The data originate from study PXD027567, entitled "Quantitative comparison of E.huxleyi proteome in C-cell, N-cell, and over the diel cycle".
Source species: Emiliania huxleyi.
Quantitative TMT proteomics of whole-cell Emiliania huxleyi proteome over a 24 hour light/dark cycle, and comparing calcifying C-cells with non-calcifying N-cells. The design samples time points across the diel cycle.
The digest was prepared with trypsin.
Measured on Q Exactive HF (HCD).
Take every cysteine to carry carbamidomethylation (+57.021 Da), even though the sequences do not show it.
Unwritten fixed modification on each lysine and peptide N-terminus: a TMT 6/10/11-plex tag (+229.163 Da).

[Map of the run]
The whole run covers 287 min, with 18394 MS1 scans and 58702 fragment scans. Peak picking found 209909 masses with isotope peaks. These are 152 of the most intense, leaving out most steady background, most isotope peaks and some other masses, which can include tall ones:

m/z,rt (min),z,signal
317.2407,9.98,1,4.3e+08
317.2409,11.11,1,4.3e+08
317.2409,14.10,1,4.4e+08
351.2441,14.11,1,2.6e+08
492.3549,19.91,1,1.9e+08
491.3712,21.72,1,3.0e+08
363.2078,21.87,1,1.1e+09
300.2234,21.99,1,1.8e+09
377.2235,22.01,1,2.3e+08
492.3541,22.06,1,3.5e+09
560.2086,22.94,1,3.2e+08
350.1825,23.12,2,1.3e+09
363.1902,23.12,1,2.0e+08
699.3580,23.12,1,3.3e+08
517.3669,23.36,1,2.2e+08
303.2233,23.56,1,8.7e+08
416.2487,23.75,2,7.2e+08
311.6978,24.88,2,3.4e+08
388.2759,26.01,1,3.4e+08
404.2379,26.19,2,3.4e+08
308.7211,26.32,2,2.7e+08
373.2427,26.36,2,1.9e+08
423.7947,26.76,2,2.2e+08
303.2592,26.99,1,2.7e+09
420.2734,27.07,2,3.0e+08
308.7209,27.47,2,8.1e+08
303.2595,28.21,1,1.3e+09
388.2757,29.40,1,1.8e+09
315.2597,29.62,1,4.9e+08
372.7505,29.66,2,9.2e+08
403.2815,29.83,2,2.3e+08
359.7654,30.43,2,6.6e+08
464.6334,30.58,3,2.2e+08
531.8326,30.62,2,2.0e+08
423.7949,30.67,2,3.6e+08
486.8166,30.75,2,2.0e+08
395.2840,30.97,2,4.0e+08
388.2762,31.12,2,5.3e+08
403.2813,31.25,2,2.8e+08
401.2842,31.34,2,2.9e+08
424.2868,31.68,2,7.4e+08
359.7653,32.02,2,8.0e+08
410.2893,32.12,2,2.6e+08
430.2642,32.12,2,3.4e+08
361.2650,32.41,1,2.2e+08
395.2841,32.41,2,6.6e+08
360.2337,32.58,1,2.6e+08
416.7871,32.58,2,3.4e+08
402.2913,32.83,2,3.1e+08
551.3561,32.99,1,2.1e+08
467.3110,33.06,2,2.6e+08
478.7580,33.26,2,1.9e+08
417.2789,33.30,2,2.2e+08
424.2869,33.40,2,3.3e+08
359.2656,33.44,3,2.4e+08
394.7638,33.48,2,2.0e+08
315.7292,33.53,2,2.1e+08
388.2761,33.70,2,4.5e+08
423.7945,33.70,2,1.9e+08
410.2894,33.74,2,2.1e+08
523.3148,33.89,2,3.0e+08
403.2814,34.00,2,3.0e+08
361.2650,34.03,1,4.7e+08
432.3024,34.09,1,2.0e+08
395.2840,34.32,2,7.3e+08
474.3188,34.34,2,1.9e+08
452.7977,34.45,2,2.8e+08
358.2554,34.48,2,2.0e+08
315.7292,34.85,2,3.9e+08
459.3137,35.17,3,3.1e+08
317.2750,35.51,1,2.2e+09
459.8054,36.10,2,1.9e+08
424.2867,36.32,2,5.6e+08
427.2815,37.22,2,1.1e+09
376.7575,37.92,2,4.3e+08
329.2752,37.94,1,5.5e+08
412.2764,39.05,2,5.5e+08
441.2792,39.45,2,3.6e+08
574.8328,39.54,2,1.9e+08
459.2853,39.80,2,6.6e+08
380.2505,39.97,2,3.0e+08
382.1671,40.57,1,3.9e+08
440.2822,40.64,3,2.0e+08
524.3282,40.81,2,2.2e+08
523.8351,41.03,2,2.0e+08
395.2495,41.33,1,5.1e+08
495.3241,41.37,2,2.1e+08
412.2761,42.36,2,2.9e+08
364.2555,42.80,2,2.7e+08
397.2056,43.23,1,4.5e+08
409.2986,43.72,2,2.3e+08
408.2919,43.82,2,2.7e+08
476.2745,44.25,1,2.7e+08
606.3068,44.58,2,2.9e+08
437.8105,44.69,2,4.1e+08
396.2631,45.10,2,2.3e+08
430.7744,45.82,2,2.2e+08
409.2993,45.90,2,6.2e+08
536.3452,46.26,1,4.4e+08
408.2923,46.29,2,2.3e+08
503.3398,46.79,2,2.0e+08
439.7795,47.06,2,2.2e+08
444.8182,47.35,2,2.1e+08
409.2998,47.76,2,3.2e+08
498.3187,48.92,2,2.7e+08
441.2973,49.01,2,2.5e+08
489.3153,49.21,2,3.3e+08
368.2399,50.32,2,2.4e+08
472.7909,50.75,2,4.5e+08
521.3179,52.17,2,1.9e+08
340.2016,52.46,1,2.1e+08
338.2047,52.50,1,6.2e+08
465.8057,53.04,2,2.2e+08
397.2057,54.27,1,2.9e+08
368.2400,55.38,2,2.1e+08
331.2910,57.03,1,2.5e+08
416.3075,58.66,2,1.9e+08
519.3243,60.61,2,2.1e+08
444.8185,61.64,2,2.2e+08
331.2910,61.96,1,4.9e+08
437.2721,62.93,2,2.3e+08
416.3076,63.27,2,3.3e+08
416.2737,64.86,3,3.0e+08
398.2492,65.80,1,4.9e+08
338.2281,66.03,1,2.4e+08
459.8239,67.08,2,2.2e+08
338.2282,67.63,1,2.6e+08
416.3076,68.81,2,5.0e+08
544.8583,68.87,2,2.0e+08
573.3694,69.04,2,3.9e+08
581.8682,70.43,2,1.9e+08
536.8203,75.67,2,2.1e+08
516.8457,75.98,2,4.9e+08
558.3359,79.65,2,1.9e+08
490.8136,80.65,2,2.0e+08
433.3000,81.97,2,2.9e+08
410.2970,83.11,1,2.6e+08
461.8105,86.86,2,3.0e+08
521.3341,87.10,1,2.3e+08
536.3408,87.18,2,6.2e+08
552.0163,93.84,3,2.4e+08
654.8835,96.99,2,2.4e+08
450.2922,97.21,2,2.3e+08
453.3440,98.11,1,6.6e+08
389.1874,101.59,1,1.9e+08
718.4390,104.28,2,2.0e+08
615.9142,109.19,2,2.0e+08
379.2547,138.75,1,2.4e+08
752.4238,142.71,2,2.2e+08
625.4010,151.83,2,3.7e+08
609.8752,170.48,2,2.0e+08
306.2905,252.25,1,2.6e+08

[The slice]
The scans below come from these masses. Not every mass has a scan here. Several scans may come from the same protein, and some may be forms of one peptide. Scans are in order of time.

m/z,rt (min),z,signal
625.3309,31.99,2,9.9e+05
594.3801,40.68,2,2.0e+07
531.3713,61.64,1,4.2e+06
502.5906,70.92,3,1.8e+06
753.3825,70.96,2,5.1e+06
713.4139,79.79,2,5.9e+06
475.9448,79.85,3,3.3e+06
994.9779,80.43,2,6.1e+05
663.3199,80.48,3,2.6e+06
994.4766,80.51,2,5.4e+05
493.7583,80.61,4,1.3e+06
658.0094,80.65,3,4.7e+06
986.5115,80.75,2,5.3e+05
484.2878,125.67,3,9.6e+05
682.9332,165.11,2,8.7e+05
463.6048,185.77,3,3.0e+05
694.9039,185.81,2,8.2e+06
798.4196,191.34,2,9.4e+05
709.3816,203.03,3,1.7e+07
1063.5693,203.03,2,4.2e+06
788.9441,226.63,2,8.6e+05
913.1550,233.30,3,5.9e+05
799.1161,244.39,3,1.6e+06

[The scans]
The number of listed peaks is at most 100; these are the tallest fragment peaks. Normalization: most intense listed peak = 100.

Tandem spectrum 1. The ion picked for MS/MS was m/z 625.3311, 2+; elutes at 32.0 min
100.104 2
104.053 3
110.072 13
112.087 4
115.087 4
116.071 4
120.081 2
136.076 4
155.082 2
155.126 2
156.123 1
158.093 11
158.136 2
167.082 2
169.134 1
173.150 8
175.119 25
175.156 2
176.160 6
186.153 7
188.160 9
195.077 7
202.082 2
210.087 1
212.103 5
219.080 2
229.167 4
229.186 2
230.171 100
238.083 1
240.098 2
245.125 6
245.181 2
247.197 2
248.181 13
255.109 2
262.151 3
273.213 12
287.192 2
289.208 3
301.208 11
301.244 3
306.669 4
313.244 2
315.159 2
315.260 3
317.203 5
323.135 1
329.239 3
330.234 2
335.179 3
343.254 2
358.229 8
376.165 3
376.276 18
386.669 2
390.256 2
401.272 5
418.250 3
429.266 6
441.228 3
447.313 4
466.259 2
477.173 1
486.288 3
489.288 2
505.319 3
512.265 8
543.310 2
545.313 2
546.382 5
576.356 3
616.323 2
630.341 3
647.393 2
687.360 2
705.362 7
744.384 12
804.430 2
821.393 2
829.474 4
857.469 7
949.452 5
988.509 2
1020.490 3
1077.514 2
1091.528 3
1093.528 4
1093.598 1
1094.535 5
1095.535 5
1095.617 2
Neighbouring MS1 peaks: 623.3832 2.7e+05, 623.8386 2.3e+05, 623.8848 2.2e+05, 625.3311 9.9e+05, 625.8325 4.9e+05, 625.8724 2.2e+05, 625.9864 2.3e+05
Assigned peaks:
m/z 175.119: y1
m/z 262.151: y2
m/z 821.393: y9
m/z 949.452: y11
m/z 301.208: b1
m/z 358.229: b2
m/z 429.266: b3
m/z 486.288: b4
m/z 543.310: b5
m/z 630.341: b6
m/z 687.360: b7
m/z 744.384: b8
m/z 857.469: b9
m/z 988.509: b10
m/z 158.093: y1-NH3
m/z 245.125: y2-NH3
m/z 376.165: y3-NH3
m/z 273.213: a1
m/z 330.234: a2
m/z 401.272: a3
m/z 829.474: a9
m/z 616.323: parent-H2O++
m/z 202.082: internal GGS
m/z 104.053: imm(M)
m/z 112.087: imm(R-NH3)
m/z 230.171: tag ion
Proposed peptide: AGAGGSGGLMSR (99%)
Protein: Mitochondrial carrier protein (EMIHUDRAFT_437270, R1DV19)
Likely also present: STATDVAK [z=2] - y1 376.276, b2 418.250, y2 447.313, b3 489.288, y3 546.382, b5 705.362, b6 804.430

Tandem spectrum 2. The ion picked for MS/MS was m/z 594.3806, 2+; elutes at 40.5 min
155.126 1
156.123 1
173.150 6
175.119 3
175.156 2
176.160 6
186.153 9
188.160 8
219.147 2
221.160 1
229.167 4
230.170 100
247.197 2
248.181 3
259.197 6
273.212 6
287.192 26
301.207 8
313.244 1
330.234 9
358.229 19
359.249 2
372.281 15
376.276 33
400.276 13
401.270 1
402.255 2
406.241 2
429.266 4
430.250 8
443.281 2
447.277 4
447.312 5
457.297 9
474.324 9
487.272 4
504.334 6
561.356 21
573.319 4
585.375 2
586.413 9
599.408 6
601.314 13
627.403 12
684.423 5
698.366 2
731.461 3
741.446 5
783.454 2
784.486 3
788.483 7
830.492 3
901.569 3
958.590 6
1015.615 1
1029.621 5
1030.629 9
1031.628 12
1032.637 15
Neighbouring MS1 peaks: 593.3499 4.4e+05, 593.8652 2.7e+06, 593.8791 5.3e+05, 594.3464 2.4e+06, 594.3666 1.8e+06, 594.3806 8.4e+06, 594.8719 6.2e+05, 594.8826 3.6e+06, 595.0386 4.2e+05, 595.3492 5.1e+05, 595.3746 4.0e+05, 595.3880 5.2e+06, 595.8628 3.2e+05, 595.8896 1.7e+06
Assigned peaks:
m/z 376.276: y1
m/z 504.334: y3
m/z 561.356: y4
m/z 731.461: y6
m/z 788.483: y7
m/z 301.207: b1
m/z 400.276: b2
m/z 457.297: b3
m/z 627.403: b5
m/z 684.423: b6
m/z 359.249: y1-NH3
m/z 273.212: a1
m/z 372.281: a2
m/z 599.408: a5
m/z 585.375: parent-H2O++
m/z 230.170: tag ion
Proposed peptide: AVGGIGAGK (75%); else AVGGIGGAK (20%)
The order of two neighbouring residues is in doubt.
Protein: Ceramidase 3 (EMIHUDRAFT_225949, R1FDB3), if the peptide is right

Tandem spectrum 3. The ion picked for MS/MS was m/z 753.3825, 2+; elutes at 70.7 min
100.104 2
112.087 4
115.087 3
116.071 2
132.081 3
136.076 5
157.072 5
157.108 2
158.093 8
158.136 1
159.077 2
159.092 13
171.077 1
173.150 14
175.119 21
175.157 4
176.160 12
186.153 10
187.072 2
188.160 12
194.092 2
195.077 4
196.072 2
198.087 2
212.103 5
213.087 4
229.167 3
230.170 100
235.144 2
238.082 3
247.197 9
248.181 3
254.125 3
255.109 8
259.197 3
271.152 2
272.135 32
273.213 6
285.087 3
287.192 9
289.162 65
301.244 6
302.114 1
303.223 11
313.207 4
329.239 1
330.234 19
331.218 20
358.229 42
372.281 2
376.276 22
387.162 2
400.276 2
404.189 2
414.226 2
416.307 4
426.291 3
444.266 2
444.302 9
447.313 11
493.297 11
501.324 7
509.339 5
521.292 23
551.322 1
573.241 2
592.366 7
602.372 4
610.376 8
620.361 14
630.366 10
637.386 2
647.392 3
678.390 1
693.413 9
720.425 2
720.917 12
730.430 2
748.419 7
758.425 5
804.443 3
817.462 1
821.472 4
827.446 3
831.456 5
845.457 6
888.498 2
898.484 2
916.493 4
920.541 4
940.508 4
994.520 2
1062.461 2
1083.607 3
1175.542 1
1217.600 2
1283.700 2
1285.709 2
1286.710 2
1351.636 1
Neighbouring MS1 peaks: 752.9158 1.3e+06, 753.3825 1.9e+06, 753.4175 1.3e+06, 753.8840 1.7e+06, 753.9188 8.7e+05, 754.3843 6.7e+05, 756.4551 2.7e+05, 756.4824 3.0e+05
Assigned peaks:
m/z 175.119: y1
m/z 289.162: y2
m/z 404.189: y3
m/z 1062.461: y9
m/z 1175.542: y10
m/z 331.218: b1
m/z 444.302: b2
m/z 501.324: b3
m/z 630.366: b4
m/z 758.425: b5
m/z 845.457: b6
m/z 916.493: b7
m/z 1217.600: b9
m/z 157.108: y1-H2O
m/z 158.093: y1-NH3
m/z 271.152: y2-H2O
m/z 272.135: y2-NH3
m/z 387.162: y3-NH3
m/z 573.241: y4-NH3
m/z 426.291: b2-H2O
m/z 827.446: b6-H2O
m/z 898.484: b7-H2O
m/z 303.223: a1
m/z 416.307: a2
m/z 602.372: a4
m/z 730.430: a5
m/z 817.462: a6
m/z 888.498: a7
m/z 112.087: imm(R-NH3)
m/z 159.092: imm(W)
m/z 230.170: tag ion
Proposed peptide: TLGEQSAWDNR (99%)
Protein: Mitochondrial carrier protein (EMIHUDRAFT_437270, R1DV19)

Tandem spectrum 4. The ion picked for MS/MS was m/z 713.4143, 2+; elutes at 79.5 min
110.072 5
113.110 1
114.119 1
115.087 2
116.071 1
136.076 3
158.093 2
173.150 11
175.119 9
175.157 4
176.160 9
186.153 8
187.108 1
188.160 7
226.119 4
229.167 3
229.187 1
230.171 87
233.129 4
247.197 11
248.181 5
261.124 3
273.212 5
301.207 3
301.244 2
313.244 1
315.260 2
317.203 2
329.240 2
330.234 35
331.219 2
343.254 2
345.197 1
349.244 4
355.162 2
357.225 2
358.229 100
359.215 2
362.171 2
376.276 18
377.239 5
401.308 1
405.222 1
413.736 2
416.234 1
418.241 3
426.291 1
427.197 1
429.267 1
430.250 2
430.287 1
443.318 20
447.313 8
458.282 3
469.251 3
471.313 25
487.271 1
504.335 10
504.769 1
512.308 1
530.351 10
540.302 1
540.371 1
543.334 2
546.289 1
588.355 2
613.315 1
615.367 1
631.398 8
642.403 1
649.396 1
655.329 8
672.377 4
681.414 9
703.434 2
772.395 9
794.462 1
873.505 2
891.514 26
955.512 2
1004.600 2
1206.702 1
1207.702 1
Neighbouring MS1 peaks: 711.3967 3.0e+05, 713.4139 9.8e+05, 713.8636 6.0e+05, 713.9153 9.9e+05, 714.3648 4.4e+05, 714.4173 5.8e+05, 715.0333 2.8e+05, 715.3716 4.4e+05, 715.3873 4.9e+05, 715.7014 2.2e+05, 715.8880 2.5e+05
Assigned peaks:
m/z 376.276: y1
m/z 447.313: y2
m/z 955.512: y6
m/z 358.229: b1
m/z 471.313: b2
m/z 430.287: y2-NH3
m/z 530.351: y3-CH4SO
m/z 631.398: y4-CH4SO
m/z 794.462: y5-CH4SO
m/z 891.514: y6-CH4SO
m/z 469.251: y6-H2O++
m/z 1004.600: y7-CH4SO
m/z 330.234: a1
m/z 443.318: a2
m/z 540.371: a3
m/z 681.414: parent-CH4SO++
m/z 362.171: internal PYT
m/z 136.076: imm(Y)
m/z 230.171: tag ion
Proposed peptide: QIPYTM[Oxidation]AK (95%)
Protein: Mitochondrial carrier protein (EMIHUDRAFT_437270, R1DV19)

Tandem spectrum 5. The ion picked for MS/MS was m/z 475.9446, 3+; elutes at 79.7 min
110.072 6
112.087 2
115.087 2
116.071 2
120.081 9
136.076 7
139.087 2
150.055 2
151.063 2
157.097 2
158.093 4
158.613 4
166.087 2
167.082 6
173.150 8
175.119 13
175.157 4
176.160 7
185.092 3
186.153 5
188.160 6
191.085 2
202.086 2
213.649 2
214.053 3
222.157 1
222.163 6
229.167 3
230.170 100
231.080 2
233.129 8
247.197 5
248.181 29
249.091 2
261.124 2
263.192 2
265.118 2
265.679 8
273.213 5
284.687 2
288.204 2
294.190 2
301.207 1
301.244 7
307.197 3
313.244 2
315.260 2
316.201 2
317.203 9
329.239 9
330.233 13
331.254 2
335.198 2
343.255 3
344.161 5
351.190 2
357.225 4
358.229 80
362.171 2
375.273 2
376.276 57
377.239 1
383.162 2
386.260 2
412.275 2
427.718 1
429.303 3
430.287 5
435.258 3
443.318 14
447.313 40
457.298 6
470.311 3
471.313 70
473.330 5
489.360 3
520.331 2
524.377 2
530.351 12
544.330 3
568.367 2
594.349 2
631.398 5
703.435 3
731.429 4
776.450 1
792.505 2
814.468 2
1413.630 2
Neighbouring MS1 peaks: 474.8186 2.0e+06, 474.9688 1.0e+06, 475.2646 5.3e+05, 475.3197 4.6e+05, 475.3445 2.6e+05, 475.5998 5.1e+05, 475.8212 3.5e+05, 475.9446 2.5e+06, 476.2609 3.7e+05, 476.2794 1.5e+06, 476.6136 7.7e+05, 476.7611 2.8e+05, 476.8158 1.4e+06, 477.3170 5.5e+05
Same neutral mass as scan 4, at another charge and at about the same time. The peaks in common include that scan's b1, b2, y1 and y2.
Assigned peaks:
m/z 376.276: y1
m/z 447.313: y2
m/z 594.349: y3
m/z 358.229: b1
m/z 471.313: b2
m/z 568.367: b3
m/z 731.429: b4
m/z 429.303: y2-H2O
m/z 430.287: y2-NH3
m/z 530.351: y3-CH4SO
m/z 631.398: y4-CH4SO
m/z 814.468: b5-H2O
m/z 330.233: a1
m/z 443.318: a2
m/z 703.435: a4
m/z 231.080: internal TM[Oxidation]-H2O
m/z 233.129: internal PY-CO
m/z 249.091: internal TM[Oxidation]
m/z 261.124: internal PY
m/z 265.118: internal YT
m/z 344.161: internal PYT-H2O
m/z 362.171: internal PYT
m/z 136.076: imm(Y)
m/z 230.170: tag ion
Proposed peptide: QIPYTM[Oxidation]AK (99%)
Protein: Mitochondrial carrier protein (EMIHUDRAFT_437270, R1DV19)

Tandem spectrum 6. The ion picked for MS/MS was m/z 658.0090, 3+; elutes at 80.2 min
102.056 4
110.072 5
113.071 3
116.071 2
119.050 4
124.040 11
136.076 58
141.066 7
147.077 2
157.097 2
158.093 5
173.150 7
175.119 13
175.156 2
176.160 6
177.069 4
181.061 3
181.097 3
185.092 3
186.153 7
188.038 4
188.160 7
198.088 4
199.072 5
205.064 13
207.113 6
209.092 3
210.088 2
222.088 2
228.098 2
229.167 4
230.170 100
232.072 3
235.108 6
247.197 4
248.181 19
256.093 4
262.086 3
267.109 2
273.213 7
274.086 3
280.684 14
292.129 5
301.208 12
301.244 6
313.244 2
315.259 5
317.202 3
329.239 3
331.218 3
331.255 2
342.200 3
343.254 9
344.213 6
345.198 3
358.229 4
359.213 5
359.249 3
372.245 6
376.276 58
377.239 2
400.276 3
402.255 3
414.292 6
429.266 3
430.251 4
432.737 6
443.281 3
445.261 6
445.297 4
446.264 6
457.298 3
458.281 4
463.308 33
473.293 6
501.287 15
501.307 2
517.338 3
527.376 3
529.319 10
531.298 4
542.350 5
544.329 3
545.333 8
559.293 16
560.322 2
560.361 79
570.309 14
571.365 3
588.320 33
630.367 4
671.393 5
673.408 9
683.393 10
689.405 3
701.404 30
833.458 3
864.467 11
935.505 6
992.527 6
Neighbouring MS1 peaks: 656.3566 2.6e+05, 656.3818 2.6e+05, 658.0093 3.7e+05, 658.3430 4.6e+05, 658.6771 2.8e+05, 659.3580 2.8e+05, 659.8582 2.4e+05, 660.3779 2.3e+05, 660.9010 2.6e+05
Assigned peaks:
m/z 376.276: y1
m/z 463.308: y2
m/z 560.361: y3
m/z 280.684: y3++
m/z 689.405: y4
m/z 833.458: y6
m/z 301.208: b1
m/z 372.245: b2
m/z 501.287: b3
m/z 588.320: b4
m/z 701.404: b5
m/z 864.467: b6
m/z 935.505: b7
m/z 992.527: b8
m/z 359.249: y1-NH3
m/z 445.297: y2-H2O
m/z 542.350: y3-H2O
m/z 671.393: y4-H2O
m/z 570.309: b4-H2O
m/z 683.393: b5-H2O
m/z 273.213: a1
m/z 473.293: a3
m/z 560.322: a4
m/z 673.408: a5
m/z 157.097: internal PS-CO
m/z 177.069: internal GM[Oxidation]-CO
m/z 185.092: internal PS
m/z 205.064: internal GM[Oxidation]
m/z 207.113: internal YA-CO
m/z 235.108: internal YA
m/z 262.086: internal GM[Oxidation]G
m/z 292.129: internal YAG
m/z 102.056: imm(E)
m/z 136.076: imm(Y)
m/z 230.170: tag ion
Proposed peptide: AAESIYAGM[Oxidation]GSEPSK (99%)
Protein: Mitochondrial carrier protein (EMIHUDRAFT_437270, R1DV19)

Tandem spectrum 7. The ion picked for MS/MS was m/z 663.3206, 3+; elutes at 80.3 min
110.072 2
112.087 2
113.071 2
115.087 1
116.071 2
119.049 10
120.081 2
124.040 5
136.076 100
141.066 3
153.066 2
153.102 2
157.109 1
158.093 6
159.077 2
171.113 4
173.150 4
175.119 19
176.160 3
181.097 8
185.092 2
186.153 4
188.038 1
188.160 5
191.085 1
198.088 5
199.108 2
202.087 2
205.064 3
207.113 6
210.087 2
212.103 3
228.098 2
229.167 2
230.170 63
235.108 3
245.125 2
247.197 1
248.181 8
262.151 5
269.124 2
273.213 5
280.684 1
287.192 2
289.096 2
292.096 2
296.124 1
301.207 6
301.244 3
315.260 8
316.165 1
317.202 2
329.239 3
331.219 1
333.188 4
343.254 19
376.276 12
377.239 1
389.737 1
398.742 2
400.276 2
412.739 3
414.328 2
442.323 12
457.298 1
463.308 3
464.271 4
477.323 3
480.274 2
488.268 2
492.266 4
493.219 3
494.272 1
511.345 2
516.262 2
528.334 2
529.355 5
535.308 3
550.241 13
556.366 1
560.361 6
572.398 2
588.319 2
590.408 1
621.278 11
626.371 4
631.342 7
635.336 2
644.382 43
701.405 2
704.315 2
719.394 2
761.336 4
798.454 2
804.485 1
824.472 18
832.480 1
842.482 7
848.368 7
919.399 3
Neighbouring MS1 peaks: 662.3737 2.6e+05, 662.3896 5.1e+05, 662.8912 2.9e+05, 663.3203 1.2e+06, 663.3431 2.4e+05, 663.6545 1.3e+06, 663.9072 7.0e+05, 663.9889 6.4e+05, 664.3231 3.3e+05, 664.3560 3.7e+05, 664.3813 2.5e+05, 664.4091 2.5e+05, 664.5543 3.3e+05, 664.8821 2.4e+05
Assigned peaks:
m/z 175.119: y1
m/z 262.151: y2
m/z 333.188: y3
m/z 493.219: y4
m/z 550.241: y5
m/z 621.278: y6
m/z 343.254: b1
m/z 442.323: b2
m/z 529.355: b3
m/z 644.382: b4
m/z 842.482: b6
m/z 157.109: y1-H2O
m/z 158.093: y1-NH3
m/z 245.125: y2-NH3
m/z 316.165: y3-NH3
m/z 704.315: y7-CH4SO
m/z 761.336: y8-CH4SO
m/z 848.368: y9-CH4SO
m/z 511.345: b3-H2O
m/z 626.371: b4-H2O
m/z 824.472: b6-H2O
m/z 315.260: a1
m/z 414.328: a2
m/z 141.066: internal AS-H2O
m/z 159.077: internal AS
m/z 171.113: internal PT-CO
m/z 181.097: internal PT-H2O
m/z 199.108: internal PT
m/z 205.064: internal GM[Oxidation]
m/z 207.113: internal YA-CO
m/z 235.108: internal YA
m/z 289.096: internal AGC
m/z 292.096: internal SGM[Oxidation]
m/z 112.087: imm(R-NH3)
m/z 136.076: imm(Y)
m/z 230.170: tag ion
Proposed peptide: LVSDPTYASGM[Oxidation]AGCASR (99%)
Protein: Mitochondrial carrier protein (EMIHUDRAFT_437270, R1DV19)

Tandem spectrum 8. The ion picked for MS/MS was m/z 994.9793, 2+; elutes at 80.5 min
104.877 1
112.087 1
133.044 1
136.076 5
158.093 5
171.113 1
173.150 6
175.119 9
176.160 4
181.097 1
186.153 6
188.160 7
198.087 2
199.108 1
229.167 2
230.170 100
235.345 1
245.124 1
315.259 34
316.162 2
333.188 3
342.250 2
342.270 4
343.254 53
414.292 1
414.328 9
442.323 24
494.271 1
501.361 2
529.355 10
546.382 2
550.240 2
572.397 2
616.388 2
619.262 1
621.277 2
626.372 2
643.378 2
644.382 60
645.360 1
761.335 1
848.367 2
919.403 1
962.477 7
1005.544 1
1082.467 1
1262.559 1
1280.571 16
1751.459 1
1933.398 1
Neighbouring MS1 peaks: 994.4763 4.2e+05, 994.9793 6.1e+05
Assigned peaks:
m/z 175.119: y1
m/z 333.188: y3
m/z 550.240: y5
m/z 621.277: y6
m/z 343.254: b1
m/z 442.323: b2
m/z 529.355: b3
m/z 644.382: b4
m/z 1005.544: b7
m/z 158.093: y1-NH3
m/z 245.124: y2-NH3
m/z 316.162: y3-NH3
m/z 761.335: y8-CH4SO
m/z 848.367: y9-CH4SO
m/z 919.403: y10-CH4SO
m/z 1082.467: y11-CH4SO
m/z 1280.571: y13-CH4SO
m/z 626.372: b4-H2O
m/z 315.259: a1
m/z 414.328: a2
m/z 501.361: a3
m/z 616.388: a4
m/z 962.477: parent-CH4SO++
m/z 171.113: internal PT-CO
m/z 181.097: internal PT-H2O
m/z 199.108: internal PT
m/z 112.087: imm(R-NH3)
m/z 133.044: imm(C(cam))
m/z 136.076: imm(Y)
m/z 230.170: tag ion
Proposed peptide: LVSDPTYASGM[Oxidation]AGCASR isolated at M+1 (99%)
Protein: Mitochondrial carrier protein (EMIHUDRAFT_437270, R1DV19)

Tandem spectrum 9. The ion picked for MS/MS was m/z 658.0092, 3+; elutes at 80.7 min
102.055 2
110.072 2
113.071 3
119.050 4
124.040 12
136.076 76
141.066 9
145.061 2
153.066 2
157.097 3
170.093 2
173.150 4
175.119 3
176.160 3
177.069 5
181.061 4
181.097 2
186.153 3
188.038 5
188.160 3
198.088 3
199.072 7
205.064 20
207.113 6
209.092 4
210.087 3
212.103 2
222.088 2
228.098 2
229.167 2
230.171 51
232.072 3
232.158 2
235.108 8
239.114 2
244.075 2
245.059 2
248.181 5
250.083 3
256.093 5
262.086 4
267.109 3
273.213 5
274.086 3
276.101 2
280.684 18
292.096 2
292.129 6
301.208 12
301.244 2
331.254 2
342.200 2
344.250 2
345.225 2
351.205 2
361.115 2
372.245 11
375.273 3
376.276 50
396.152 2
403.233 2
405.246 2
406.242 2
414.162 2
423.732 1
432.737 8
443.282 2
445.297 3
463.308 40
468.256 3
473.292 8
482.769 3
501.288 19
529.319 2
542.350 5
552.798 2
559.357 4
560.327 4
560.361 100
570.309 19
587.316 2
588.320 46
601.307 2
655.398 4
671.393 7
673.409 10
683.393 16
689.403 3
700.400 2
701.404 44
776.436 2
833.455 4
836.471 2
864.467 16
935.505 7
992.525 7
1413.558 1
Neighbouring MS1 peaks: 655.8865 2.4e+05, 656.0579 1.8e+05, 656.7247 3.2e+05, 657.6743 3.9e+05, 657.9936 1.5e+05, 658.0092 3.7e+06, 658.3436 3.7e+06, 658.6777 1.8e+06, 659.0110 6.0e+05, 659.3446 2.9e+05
The same precursor as scan 6. Shared peaks include scan 6's b7, b8, y1, y2, y3, y3++, y4 and y6.
Assigned peaks:
m/z 376.276: y1
m/z 463.308: y2
m/z 232.158: y2++
m/z 560.361: y3
m/z 280.684: y3++
m/z 689.403: y4
m/z 776.436: y5
m/z 833.455: y6
m/z 301.208: b1
m/z 372.245: b2
m/z 501.288: b3
m/z 588.320: b4
m/z 701.404: b5
m/z 864.467: b6
m/z 935.505: b7
m/z 992.525: b8
m/z 445.297: y2-H2O
m/z 542.350: y3-H2O
m/z 671.393: y4-H2O
m/z 570.309: b4-H2O
m/z 683.393: b5-H2O
m/z 273.213: a1
m/z 344.250: a2
m/z 473.292: a3
m/z 560.327: a4
m/z 673.409: a5
m/z 836.471: a6
m/z 145.061: internal GS
m/z 177.069: internal GM[Oxidation]-CO
m/z 205.064: internal GM[Oxidation]
m/z 207.113: internal YA-CO
m/z 235.108: internal YA
m/z 262.086: internal GM[Oxidation]G
m/z 274.086: internal M[Oxidation]GS-H2O
m/z 276.101: internal AGM[Oxidation]
m/z 292.096: internal M[Oxidation]GS
m/z 292.129: internal YAG
m/z 102.055: imm(E)
m/z 136.076: imm(Y)
m/z 230.171: tag ion
Proposed peptide: AAESIYAGM[Oxidation]GSEPSK (99%)
Protein: Mitochondrial carrier protein (EMIHUDRAFT_437270, R1DV19)

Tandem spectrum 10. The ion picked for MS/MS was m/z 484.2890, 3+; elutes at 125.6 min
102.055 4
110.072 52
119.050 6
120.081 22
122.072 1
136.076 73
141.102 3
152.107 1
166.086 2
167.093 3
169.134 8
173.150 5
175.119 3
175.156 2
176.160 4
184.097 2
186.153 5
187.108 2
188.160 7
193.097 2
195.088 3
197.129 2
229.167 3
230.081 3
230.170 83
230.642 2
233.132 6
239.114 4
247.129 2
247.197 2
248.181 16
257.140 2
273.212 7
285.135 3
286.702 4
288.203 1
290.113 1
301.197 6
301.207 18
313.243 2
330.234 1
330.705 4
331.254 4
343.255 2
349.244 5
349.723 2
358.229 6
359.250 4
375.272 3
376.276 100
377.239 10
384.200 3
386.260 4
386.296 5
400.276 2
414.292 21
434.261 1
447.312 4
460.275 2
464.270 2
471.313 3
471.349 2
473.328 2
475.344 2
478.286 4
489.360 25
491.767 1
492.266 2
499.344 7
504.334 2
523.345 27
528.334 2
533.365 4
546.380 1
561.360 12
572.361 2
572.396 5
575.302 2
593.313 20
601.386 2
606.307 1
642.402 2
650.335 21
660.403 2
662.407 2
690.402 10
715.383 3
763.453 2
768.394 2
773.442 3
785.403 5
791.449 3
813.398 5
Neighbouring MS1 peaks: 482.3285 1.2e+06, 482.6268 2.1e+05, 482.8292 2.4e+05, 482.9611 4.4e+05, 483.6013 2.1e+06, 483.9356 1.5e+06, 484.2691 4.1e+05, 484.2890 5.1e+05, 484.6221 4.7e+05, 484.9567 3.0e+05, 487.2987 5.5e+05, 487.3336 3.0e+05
Assigned peaks:
m/z 376.276: y1
m/z 523.345: y2
m/z 660.403: y3
m/z 330.705: y3++
m/z 301.207: b1
m/z 414.292: b2
m/z 561.360: b3
m/z 690.402: b4
m/z 791.449: b5
m/z 359.250: y1-NH3
m/z 773.442: b5-H2O
m/z 273.212: a1
m/z 386.296: a2
m/z 533.365: a3
m/z 662.407: a4
m/z 763.453: a5
m/z 478.286: parent-H2O+++
m/z 239.114: internal TH
m/z 257.140: internal HF-CO
m/z 285.135: internal HF
m/z 102.055: imm(E)
m/z 110.072: imm(H)
m/z 120.081: imm(F)
m/z 230.170: tag ion
Proposed peptide: ALFETHFK (90%)
Protein: asparagine synthase (glutamine-hydrolyzing) (EHUX00137_LOCUS28452, A0A7S3SXC3)

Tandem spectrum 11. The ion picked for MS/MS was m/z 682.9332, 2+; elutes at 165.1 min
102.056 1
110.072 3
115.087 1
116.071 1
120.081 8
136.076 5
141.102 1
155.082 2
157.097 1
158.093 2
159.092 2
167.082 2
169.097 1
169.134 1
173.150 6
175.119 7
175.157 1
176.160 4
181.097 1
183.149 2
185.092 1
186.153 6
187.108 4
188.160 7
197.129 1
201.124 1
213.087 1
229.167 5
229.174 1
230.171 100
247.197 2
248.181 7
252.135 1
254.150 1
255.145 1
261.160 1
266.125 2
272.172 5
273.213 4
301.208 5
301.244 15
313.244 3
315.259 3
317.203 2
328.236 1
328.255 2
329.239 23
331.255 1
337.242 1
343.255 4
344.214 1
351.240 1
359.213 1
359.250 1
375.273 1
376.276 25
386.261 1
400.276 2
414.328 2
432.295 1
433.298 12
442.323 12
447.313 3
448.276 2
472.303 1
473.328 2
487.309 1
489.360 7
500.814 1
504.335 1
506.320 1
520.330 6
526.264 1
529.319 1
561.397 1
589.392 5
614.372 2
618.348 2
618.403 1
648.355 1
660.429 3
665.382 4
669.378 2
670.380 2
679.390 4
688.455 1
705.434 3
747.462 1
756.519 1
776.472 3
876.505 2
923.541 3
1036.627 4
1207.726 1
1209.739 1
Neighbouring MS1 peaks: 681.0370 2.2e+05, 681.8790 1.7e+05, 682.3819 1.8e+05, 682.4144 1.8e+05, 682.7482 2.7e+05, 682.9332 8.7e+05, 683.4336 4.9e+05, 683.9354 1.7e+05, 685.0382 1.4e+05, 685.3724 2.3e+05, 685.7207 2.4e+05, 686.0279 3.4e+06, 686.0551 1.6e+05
Assigned peaks:
m/z 376.276: y1
m/z 489.360: y2
m/z 618.403: y3
m/z 705.434: y4
m/z 776.472: y5
m/z 923.541: y6
m/z 1036.627: y7
m/z 329.239: b1
m/z 442.323: b2
m/z 589.392: b3
m/z 660.429: b4
m/z 747.462: b5
m/z 876.505: b6
m/z 359.250: y1-NH3
m/z 344.214: y4-H2O++
m/z 301.244: a1
m/z 414.328: a2
m/z 561.397: a3
m/z 102.056: imm(E)
m/z 120.081: imm(F)
m/z 230.171: tag ion
Proposed peptide: VIFASELK (99%)
Protein: asparagine synthase (glutamine-hydrolyzing) (EHUX00137_LOCUS28452, A0A7S3SXC3)

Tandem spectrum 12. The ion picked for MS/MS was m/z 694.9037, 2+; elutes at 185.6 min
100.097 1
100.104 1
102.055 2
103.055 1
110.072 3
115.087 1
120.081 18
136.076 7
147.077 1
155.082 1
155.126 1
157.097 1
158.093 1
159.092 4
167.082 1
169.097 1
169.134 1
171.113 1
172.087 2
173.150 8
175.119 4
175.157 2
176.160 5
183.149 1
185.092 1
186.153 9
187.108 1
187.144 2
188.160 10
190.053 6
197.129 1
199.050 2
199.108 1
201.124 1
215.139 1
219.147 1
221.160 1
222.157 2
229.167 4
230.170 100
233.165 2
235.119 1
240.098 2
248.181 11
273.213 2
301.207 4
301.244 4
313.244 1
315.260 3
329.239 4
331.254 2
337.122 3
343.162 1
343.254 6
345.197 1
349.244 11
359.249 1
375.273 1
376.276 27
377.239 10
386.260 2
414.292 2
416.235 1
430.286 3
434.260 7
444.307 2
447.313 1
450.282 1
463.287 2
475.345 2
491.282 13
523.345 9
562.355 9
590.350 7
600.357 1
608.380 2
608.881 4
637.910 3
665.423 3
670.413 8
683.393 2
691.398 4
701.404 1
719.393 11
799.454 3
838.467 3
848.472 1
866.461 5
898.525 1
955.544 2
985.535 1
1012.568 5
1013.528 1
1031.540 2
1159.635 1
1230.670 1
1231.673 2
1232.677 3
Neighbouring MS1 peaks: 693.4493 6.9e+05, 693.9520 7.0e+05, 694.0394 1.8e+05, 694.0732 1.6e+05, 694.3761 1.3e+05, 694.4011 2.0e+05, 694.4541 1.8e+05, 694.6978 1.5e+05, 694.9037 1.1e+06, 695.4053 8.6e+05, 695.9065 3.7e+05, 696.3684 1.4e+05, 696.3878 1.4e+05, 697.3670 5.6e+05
Assigned peaks:
m/z 376.276: y1
m/z 523.345: y2
m/z 670.413: y3
m/z 799.454: y4
m/z 898.525: y5
m/z 955.544: y6
m/z 1012.568: y7
m/z 377.239: b1
m/z 434.260: b2
m/z 491.282: b3
m/z 590.350: b4
m/z 719.393: b5
m/z 866.461: b6
m/z 1013.528: b7
m/z 359.249: y1-NH3
m/z 349.244: a1
m/z 463.287: a3
m/z 562.355: a4
m/z 691.398: a5
m/z 838.467: a6
m/z 985.535: a7
m/z 343.162: internal GGVE
m/z 102.055: imm(E)
m/z 120.081: imm(F)
m/z 230.170: tag ion
Proposed peptide: FGGVEFFK (99%)
Protein: Mitochondrial carrier protein (EMIHUDRAFT_437270, R1DV19)

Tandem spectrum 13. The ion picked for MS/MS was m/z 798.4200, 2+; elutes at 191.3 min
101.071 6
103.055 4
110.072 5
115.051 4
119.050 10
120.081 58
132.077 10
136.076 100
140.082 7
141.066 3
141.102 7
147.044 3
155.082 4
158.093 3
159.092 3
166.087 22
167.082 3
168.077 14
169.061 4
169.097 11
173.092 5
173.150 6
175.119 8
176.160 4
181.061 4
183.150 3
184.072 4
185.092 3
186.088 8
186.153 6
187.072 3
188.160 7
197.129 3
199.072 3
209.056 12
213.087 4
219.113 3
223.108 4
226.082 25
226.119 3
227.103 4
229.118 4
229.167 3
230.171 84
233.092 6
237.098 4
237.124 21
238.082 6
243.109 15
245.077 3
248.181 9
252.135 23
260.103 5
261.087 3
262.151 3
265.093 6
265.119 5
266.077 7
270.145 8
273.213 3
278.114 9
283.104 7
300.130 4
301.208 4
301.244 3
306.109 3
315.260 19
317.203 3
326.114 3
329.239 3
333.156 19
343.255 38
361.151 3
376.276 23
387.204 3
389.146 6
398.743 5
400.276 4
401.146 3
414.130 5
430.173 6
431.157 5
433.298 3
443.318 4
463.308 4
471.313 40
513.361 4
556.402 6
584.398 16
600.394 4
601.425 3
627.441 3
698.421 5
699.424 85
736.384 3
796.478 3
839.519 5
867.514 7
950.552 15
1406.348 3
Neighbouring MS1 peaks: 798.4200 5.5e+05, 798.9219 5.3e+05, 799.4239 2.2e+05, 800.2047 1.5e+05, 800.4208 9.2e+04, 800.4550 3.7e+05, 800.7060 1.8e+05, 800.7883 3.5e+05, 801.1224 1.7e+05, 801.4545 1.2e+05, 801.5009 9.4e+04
Assigned peaks:
m/z 166.087: y1
m/z 223.108: y2
m/z 343.255: b1
m/z 471.313: b2
m/z 584.398: b3
m/z 699.424: b4
m/z 796.478: b5
m/z 867.514: b6
m/z 333.156: y3-H2O
m/z 950.552: b7-H2O
m/z 315.260: a1
m/z 443.318: a2
m/z 556.402: a3
m/z 839.519: a6
m/z 141.102: internal PA-CO
m/z 155.082: internal AT-H2O
m/z 158.093: internal QG-CO
m/z 169.097: internal PA
m/z 173.092: internal AT
m/z 185.092: internal DP-CO
m/z 186.088: internal QG
m/z 213.087: internal DP
m/z 229.118: internal LD
m/z 237.124: internal TY-CO
m/z 243.109: internal NQ
m/z 252.135: internal PAT-H2O
m/z 265.119: internal TY
m/z 270.145: internal PAT
m/z 278.114: internal YN
m/z 300.130: internal NQG
m/z 101.071: imm(Q)
m/z 120.081: imm(F)
m/z 136.076: imm(Y)
m/z 230.171: tag ion
Proposed peptide: IQLDPATYNQGF (99%)
Protein: Mitochondrial carrier protein (EMIHUDRAFT_437270, R1DV19)

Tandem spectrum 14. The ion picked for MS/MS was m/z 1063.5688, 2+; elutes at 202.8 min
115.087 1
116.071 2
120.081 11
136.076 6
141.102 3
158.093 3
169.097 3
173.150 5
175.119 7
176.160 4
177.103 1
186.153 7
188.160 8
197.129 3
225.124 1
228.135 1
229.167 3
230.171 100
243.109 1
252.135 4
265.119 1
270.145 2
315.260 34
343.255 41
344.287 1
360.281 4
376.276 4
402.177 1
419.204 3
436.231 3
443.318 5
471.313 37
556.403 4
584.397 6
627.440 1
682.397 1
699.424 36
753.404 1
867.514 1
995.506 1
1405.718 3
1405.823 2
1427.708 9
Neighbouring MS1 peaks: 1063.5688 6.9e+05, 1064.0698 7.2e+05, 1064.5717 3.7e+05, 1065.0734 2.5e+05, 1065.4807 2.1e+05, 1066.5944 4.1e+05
Compared with scan 13, the neutral mass is about 530.30 Da heavier. The peaks in common include that scan's b1, b2, b3, b4 and b6. Moved by the same mass: scan 13's y2 to 753.404 (y7 here).
Assigned peaks:
m/z 175.119: y1
m/z 436.231: y4
m/z 753.404: y7
m/z 995.506: y9
m/z 1427.708: y13
m/z 343.255: b1
m/z 471.313: b2
m/z 584.397: b3
m/z 699.424: b4
m/z 867.514: b6
m/z 158.093: y1-NH3
m/z 419.204: y4-NH3
m/z 682.397: b4-NH3
m/z 315.260: a1
m/z 443.318: a2
m/z 556.403: a3
m/z 141.102: internal PA-CO
m/z 169.097: internal PA
m/z 228.135: internal IGG
m/z 243.109: internal NQ
m/z 252.135: internal PAT-H2O
m/z 265.119: internal TY
m/z 270.145: internal PAT
m/z 120.081: imm(F)
m/z 136.076: imm(Y)
m/z 230.171: tag ion
Proposed peptide: IQLDPATYNQGFIGGFR (99%)
Protein: Mitochondrial carrier protein (EMIHUDRAFT_437270, R1DV19)

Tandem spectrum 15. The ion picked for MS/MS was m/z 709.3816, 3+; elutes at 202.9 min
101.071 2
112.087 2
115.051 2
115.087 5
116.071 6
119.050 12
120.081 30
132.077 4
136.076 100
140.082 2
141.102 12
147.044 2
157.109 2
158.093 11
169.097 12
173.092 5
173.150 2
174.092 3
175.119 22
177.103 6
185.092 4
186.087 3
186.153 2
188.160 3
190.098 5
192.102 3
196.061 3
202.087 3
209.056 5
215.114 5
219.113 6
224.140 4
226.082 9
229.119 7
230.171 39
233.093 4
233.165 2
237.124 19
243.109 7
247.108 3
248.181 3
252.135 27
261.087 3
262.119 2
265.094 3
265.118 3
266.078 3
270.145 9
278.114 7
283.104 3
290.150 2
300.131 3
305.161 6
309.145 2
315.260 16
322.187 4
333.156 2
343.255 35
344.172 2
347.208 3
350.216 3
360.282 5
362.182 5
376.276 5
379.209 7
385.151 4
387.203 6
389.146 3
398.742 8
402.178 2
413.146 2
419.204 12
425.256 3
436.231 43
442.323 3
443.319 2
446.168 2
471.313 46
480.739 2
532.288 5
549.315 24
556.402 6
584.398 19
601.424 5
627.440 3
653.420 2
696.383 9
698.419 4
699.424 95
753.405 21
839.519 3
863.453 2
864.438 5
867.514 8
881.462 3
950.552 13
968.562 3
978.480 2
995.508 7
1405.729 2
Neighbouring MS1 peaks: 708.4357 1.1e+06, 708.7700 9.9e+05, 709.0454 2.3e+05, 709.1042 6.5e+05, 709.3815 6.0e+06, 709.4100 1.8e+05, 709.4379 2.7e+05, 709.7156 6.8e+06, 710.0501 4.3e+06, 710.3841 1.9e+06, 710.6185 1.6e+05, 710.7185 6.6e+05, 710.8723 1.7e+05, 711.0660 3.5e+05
Same neutral mass as scan 14, in a different charge state and at about the same time. Shared peaks include that scan's b2, b3, b4, b6, y1, y4, y7 and y9.
Assigned peaks:
m/z 175.119: y1
m/z 322.187: y2
m/z 379.209: y3
m/z 436.231: y4
m/z 549.315: y5
m/z 696.383: y6
m/z 753.405: y7
m/z 881.462: y8
m/z 995.508: y9
m/z 343.255: b1
m/z 471.313: b2
m/z 584.398: b3
m/z 699.424: b4
m/z 867.514: b6
m/z 968.562: b7
m/z 157.109: y1-H2O
m/z 158.093: y1-NH3
m/z 305.161: y2-NH3
m/z 362.182: y3-NH3
m/z 419.204: y4-NH3
m/z 532.288: y5-NH3
m/z 864.438: y8-NH3
m/z 978.480: y9-NH3
m/z 950.552: b7-H2O
m/z 315.260: a1
m/z 443.319: a2
m/z 556.402: a3
m/z 839.519: a6
m/z 115.051: internal GG
m/z 141.102: internal PA-CO
m/z 169.097: internal PA
m/z 173.092: internal AT
m/z 186.087: internal QG
m/z 215.114: internal NQ-CO
m/z 229.119: internal LD
m/z 237.124: internal TY-CO
m/z 243.109: internal NQ
m/z 247.108: internal TY-H2O
m/z 252.135: internal PAT-H2O
m/z 262.119: internal GGF
m/z 265.118: internal TY
m/z 270.145: internal PAT
m/z 278.114: internal YN
m/z 300.131: internal NQG
m/z 333.156: internal QGF
m/z 101.071: imm(Q)
m/z 112.087: imm(R-NH3)
m/z 120.081: imm(F)
m/z 136.076: imm(Y)
m/z 230.171: tag ion
Proposed peptide: IQLDPATYNQGFIGGFR (99%)
Protein: Mitochondrial carrier protein (EMIHUDRAFT_437270, R1DV19)

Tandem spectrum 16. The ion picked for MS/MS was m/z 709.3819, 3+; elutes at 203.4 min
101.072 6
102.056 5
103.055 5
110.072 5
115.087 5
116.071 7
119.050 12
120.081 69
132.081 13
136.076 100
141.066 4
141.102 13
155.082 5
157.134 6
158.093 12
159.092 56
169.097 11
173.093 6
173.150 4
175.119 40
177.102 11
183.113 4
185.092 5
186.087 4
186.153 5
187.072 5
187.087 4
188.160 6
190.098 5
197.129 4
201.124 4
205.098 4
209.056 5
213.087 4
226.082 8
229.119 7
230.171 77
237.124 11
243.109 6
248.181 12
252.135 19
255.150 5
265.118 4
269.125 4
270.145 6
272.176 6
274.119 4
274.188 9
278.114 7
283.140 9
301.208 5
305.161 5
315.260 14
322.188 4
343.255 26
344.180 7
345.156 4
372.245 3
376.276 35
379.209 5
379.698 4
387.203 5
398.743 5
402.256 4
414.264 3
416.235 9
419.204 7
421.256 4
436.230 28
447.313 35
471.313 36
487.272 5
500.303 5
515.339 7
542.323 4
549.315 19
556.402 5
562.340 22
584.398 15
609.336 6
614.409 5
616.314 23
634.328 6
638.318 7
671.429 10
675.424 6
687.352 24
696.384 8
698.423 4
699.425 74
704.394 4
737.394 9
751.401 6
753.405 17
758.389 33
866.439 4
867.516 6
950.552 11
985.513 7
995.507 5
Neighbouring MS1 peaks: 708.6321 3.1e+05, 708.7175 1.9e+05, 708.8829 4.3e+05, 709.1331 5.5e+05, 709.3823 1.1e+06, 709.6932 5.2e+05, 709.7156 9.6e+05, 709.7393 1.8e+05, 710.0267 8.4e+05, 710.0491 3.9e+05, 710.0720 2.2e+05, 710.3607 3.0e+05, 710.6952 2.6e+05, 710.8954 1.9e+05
Same neutral mass as scan 14, at another charge. Shared peaks include scan 14's b2, b3, b4, b6, y1, y4, y7 and y9.
Assigned peaks:
m/z 175.119: y1
m/z 322.188: y2
m/z 379.209: y3
m/z 436.230: y4
m/z 549.315: y5
m/z 696.384: y6
m/z 753.405: y7
m/z 995.507: y9
m/z 343.255: b1
m/z 471.313: b2
m/z 584.398: b3
m/z 699.425: b4
m/z 867.516: b6
m/z 158.093: y1-NH3
m/z 305.161: y2-NH3
m/z 419.204: y4-NH3
m/z 950.552: b7-H2O
m/z 315.260: a1
m/z 556.402: a3
m/z 671.429: a4
m/z 141.102: internal PA-CO
m/z 155.082: internal AT-H2O
m/z 169.097: internal PA
m/z 173.093: internal AT
m/z 177.102: internal GF-CO
m/z 185.092: internal DP-CO
m/z 186.087: internal QG
m/z 201.124: internal LD-CO
m/z 205.098: internal GF
m/z 213.087: internal DP
m/z 229.119: internal LD
m/z 237.124: internal TY-CO
m/z 243.109: internal NQ
m/z 252.135: internal PAT-H2O
m/z 265.118: internal TY
m/z 270.145: internal PAT
m/z 278.114: internal YN
m/z 101.072: imm(Q)
m/z 120.081: imm(F)
m/z 136.076: imm(Y)
m/z 230.171: tag ion
Proposed peptide: IQLDPATYNQGFIGGFR (99%)
Protein: Mitochondrial carrier protein (EMIHUDRAFT_437270, R1DV19)

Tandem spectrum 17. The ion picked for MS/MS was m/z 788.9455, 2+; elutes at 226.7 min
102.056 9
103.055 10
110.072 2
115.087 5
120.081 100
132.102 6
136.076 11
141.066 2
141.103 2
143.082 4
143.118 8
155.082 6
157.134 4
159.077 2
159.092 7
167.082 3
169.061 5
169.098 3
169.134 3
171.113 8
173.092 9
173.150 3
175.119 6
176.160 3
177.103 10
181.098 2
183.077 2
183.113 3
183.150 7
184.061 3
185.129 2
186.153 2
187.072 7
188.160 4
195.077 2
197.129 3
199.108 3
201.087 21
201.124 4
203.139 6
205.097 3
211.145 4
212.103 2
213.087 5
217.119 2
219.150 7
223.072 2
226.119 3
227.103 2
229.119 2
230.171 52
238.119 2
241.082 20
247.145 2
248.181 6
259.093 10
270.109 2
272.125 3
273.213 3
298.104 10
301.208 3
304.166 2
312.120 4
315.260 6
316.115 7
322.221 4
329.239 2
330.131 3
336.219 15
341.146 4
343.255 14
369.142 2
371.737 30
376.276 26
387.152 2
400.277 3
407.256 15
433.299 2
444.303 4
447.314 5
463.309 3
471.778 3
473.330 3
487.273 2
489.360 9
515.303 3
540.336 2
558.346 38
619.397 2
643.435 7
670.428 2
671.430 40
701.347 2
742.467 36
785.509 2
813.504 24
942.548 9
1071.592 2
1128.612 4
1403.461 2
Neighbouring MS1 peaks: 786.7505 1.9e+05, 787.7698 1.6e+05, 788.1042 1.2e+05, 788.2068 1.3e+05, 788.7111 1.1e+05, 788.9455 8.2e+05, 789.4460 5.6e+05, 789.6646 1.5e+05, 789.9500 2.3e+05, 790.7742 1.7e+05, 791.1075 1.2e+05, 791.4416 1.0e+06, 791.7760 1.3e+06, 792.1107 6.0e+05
Assigned peaks:
m/z 132.102: y1
m/z 203.139: y2
m/z 343.255: b1
m/z 444.303: b2
m/z 558.346: b3
m/z 671.430: b4
m/z 742.467: b5
m/z 813.504: b6
m/z 942.548: b7
m/z 1071.592: b8
m/z 1128.612: b9
m/z 185.129: y2-H2O
m/z 540.336: b3-H2O
m/z 315.260: a1
m/z 643.435: a4
m/z 785.509: a6
m/z 272.125: internal AAE
m/z 298.104: internal EEG-H2O
m/z 304.166: internal GFV
m/z 312.120: internal AEE-H2O
m/z 316.115: internal EEG
m/z 330.131: internal AEE
m/z 387.152: internal AEEG
m/z 102.056: imm(E)
m/z 120.081: imm(F)
m/z 230.171: tag ion
Proposed peptide: LTNIAAEEGFVAL (99%)
Protein: Mitochondrial carrier protein (EMIHUDRAFT_437270, R1DV19)

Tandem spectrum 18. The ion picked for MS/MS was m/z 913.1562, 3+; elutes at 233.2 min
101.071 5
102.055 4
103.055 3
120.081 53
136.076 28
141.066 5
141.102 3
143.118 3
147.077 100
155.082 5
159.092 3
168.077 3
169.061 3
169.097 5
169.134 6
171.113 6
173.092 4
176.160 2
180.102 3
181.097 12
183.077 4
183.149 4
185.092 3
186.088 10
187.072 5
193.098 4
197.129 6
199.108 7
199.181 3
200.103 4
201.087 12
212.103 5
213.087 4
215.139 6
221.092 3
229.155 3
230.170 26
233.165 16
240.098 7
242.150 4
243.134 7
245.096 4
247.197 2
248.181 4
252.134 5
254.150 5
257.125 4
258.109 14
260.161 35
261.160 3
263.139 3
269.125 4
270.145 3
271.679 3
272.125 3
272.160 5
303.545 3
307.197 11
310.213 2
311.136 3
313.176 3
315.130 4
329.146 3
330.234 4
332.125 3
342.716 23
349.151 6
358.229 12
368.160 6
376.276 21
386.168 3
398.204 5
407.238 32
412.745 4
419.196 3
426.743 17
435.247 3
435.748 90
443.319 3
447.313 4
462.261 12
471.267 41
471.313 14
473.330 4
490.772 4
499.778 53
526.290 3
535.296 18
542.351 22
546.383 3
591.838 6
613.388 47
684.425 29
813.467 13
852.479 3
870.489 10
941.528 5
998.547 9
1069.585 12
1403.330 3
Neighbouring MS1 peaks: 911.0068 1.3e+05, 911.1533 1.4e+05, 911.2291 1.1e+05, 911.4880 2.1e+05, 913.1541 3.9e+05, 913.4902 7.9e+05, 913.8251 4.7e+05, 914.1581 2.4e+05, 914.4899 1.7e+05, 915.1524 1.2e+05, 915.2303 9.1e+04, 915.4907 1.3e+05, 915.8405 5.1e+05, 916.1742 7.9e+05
Assigned peaks:
m/z 147.077: y1
m/z 260.161: y2
m/z 358.229: b1
m/z 471.313: b2
m/z 542.351: b3
m/z 613.388: b4
m/z 684.425: b5
m/z 813.467: b6
m/z 870.489: b7
m/z 941.528: b8
m/z 998.547: b9
m/z 1069.585: b10
m/z 242.150: y2-H2O
m/z 243.134: y2-NH3
m/z 852.479: b7-H2O
m/z 330.234: a1
m/z 443.319: a2
m/z 186.088: internal GAG
m/z 200.103: internal AGA
m/z 240.098: internal AEG-H2O
m/z 252.134: internal PTA-H2O
m/z 254.150: internal LTG-H2O
m/z 257.125: internal AQG
m/z 258.109: internal AEG
m/z 270.145: internal PTA
m/z 272.125: internal AAE
m/z 272.160: internal LTG
m/z 315.130: internal EGAG
m/z 329.146: internal AAEG
m/z 349.151: internal QGY
m/z 368.160: internal GYF
m/z 398.204: internal PTAQ
m/z 419.196: internal TGLM[Oxidation]
m/z 101.071: imm(Q)
m/z 102.055: imm(E)
m/z 120.081: imm(F)
m/z 136.076: imm(Y)
m/z 230.170: tag ion
Proposed peptide: QIAAAEGAGALLTGLM[Oxidation]PTAQGYFIQ (98%)
Protein: Mitochondrial carrier protein (EMIHUDRAFT_437270, R1DV19)

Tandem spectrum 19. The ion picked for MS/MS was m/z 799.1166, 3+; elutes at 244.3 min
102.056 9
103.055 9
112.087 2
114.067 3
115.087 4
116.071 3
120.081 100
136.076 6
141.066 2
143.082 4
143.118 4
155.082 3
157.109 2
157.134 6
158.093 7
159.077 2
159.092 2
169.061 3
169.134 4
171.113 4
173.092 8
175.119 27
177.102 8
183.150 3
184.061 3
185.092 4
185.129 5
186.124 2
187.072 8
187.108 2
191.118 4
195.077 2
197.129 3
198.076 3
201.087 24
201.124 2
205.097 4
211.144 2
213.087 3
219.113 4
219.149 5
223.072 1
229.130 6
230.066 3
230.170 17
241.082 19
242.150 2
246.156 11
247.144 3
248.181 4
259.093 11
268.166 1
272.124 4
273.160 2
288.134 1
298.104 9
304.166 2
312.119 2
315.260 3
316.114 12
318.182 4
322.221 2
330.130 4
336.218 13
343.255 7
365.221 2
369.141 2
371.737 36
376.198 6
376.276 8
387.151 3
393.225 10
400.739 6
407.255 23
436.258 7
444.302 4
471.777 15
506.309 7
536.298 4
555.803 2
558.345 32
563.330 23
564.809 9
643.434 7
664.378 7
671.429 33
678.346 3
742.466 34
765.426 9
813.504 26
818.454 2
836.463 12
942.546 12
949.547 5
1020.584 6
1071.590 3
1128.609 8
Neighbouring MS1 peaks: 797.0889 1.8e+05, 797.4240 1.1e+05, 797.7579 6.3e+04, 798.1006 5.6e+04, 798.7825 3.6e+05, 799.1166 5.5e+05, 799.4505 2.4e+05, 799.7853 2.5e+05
Assigned peaks:
m/z 175.119: y1
m/z 246.156: y2
m/z 393.225: y3
m/z 506.309: y4
m/z 563.330: y5
m/z 664.378: y6
m/z 765.426: y7
m/z 836.463: y8
m/z 949.547: y9
m/z 1020.584: y10
m/z 343.255: b1
m/z 444.302: b2
m/z 558.345: b3
m/z 671.429: b4
m/z 742.466: b5
m/z 813.504: b6
m/z 942.546: b7
m/z 1071.590: b8
m/z 1128.609: b9
m/z 157.109: y1-H2O
m/z 158.093: y1-NH3
m/z 229.130: y2-NH3
m/z 376.198: y3-NH3
m/z 818.454: y8-H2O
m/z 315.260: a1
m/z 643.434: a4
m/z 115.087: internal AA-CO
m/z 141.066: internal TG-H2O
m/z 143.082: internal AA
m/z 143.118: internal VA-CO
m/z 155.082: internal AT-H2O
m/z 157.134: internal IA-CO
m/z 159.077: internal TG
m/z 169.061: internal EG-H2O
m/z 171.113: internal VA
m/z 173.092: internal AT
m/z 177.102: internal GF-CO
m/z 185.129: internal IA
m/z 187.072: internal EG
m/z 191.118: internal FA-CO
m/z 201.087: internal AE
m/z 205.097: internal GF
m/z 219.113: internal FA
m/z 219.149: internal FV-CO
m/z 241.082: internal EE-H2O
m/z 247.144: internal FV
m/z 259.093: internal EE
m/z 272.124: internal AAE
m/z 298.104: internal EEG-H2O
m/z 304.166: internal GFV
m/z 312.119: internal AEE-H2O
m/z 316.114: internal EEG
m/z 318.182: internal FVA
m/z 330.130: internal AEE
m/z 387.151: internal AEEG
m/z 102.056: imm(E)
m/z 112.087: imm(R-NH3)
m/z 120.081: imm(F)
m/z 230.170: tag ion
Proposed peptide: LTNIAAEEGFVALATTGLFAR isolated at M+1 (99%)
Protein: Mitochondrial carrier protein (EMIHUDRAFT_437270, R1DV19)

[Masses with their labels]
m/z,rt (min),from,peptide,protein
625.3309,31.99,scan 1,AGAGGSGGLMSR,Mitochondrial carrier protein (R1DV19)
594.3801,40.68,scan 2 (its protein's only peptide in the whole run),AVGGIGAGK (uncertain),"Ceramidase 3 (R1FDB3), if the peptide is right (rests on one peptide)"
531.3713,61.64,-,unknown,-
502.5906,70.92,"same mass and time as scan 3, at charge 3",TLGEQSAWDNR,Mitochondrial carrier protein (R1DV19)
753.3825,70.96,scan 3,TLGEQSAWDNR,Mitochondrial carrier protein (R1DV19)
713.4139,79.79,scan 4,QIPYTM[Oxidation]AK,Mitochondrial carrier protein (R1DV19)
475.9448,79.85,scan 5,QIPYTM[Oxidation]AK,Mitochondrial carrier protein (R1DV19)
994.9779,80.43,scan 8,LVSDPTYASGM[Oxidation]AGCASR isolated at M+1,Mitochondrial carrier protein (R1DV19)
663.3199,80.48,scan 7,LVSDPTYASGM[Oxidation]AGCASR,Mitochondrial carrier protein (R1DV19)
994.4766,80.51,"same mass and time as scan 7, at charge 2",LVSDPTYASGM[Oxidation]AGCASR,Mitochondrial carrier protein (R1DV19)
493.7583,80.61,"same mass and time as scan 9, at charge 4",AAESIYAGM[Oxidation]GSEPSK,Mitochondrial carrier protein (R1DV19)
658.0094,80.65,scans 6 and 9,AAESIYAGM[Oxidation]GSEPSK,Mitochondrial carrier protein (R1DV19)
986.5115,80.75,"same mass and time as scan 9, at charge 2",AAESIYAGM[Oxidation]GSEPSK,Mitochondrial carrier protein (R1DV19)
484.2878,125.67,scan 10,ALFETHFK,asparagine synthase (glutamine-hydrolyzing) (A0A7S3SXC3)
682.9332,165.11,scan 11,VIFASELK,asparagine synthase (glutamine-hydrolyzing) (A0A7S3SXC3)
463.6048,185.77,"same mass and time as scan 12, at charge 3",FGGVEFFK,Mitochondrial carrier protein (R1DV19)
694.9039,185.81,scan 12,FGGVEFFK,Mitochondrial carrier protein (R1DV19)
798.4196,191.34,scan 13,IQLDPATYNQGF,Mitochondrial carrier protein (R1DV19)
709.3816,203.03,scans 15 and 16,IQLDPATYNQGFIGGFR,Mitochondrial carrier protein (R1DV19)
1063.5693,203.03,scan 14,IQLDPATYNQGFIGGFR,Mitochondrial carrier protein (R1DV19)
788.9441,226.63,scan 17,LTNIAAEEGFVAL,Mitochondrial carrier protein (R1DV19)
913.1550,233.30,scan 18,QIAAAEGAGALLTGLM[Oxidation]PTAQGYFIQ,Mitochondrial carrier protein (R1DV19)
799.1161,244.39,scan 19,LTNIAAEEGFVALATTGLFAR isolated at M+1,Mitochondrial carrier protein (R1DV19)

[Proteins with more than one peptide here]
- Scans 1, 3, 4, 5, 6, 7, 8, 9, 12, 13, 14, 15, 16, 17, 18 and 19: 11 peptides of Mitochondrial carrier protein (EMIHUDRAFT_437270, R1DV19). These scans cover residues 90-131, 136-143, 149-159, 188-204, 226-233, 240-254 and 292-324 of its 360 residues.
- Scans 10 and 11: 2 peptides of asparagine synthase (glutamine-hydrolyzing) (EHUX00137_LOCUS28452, A0A7S3SXC3). These scans cover residues 228-235 and 572-579 of its 1395 residues.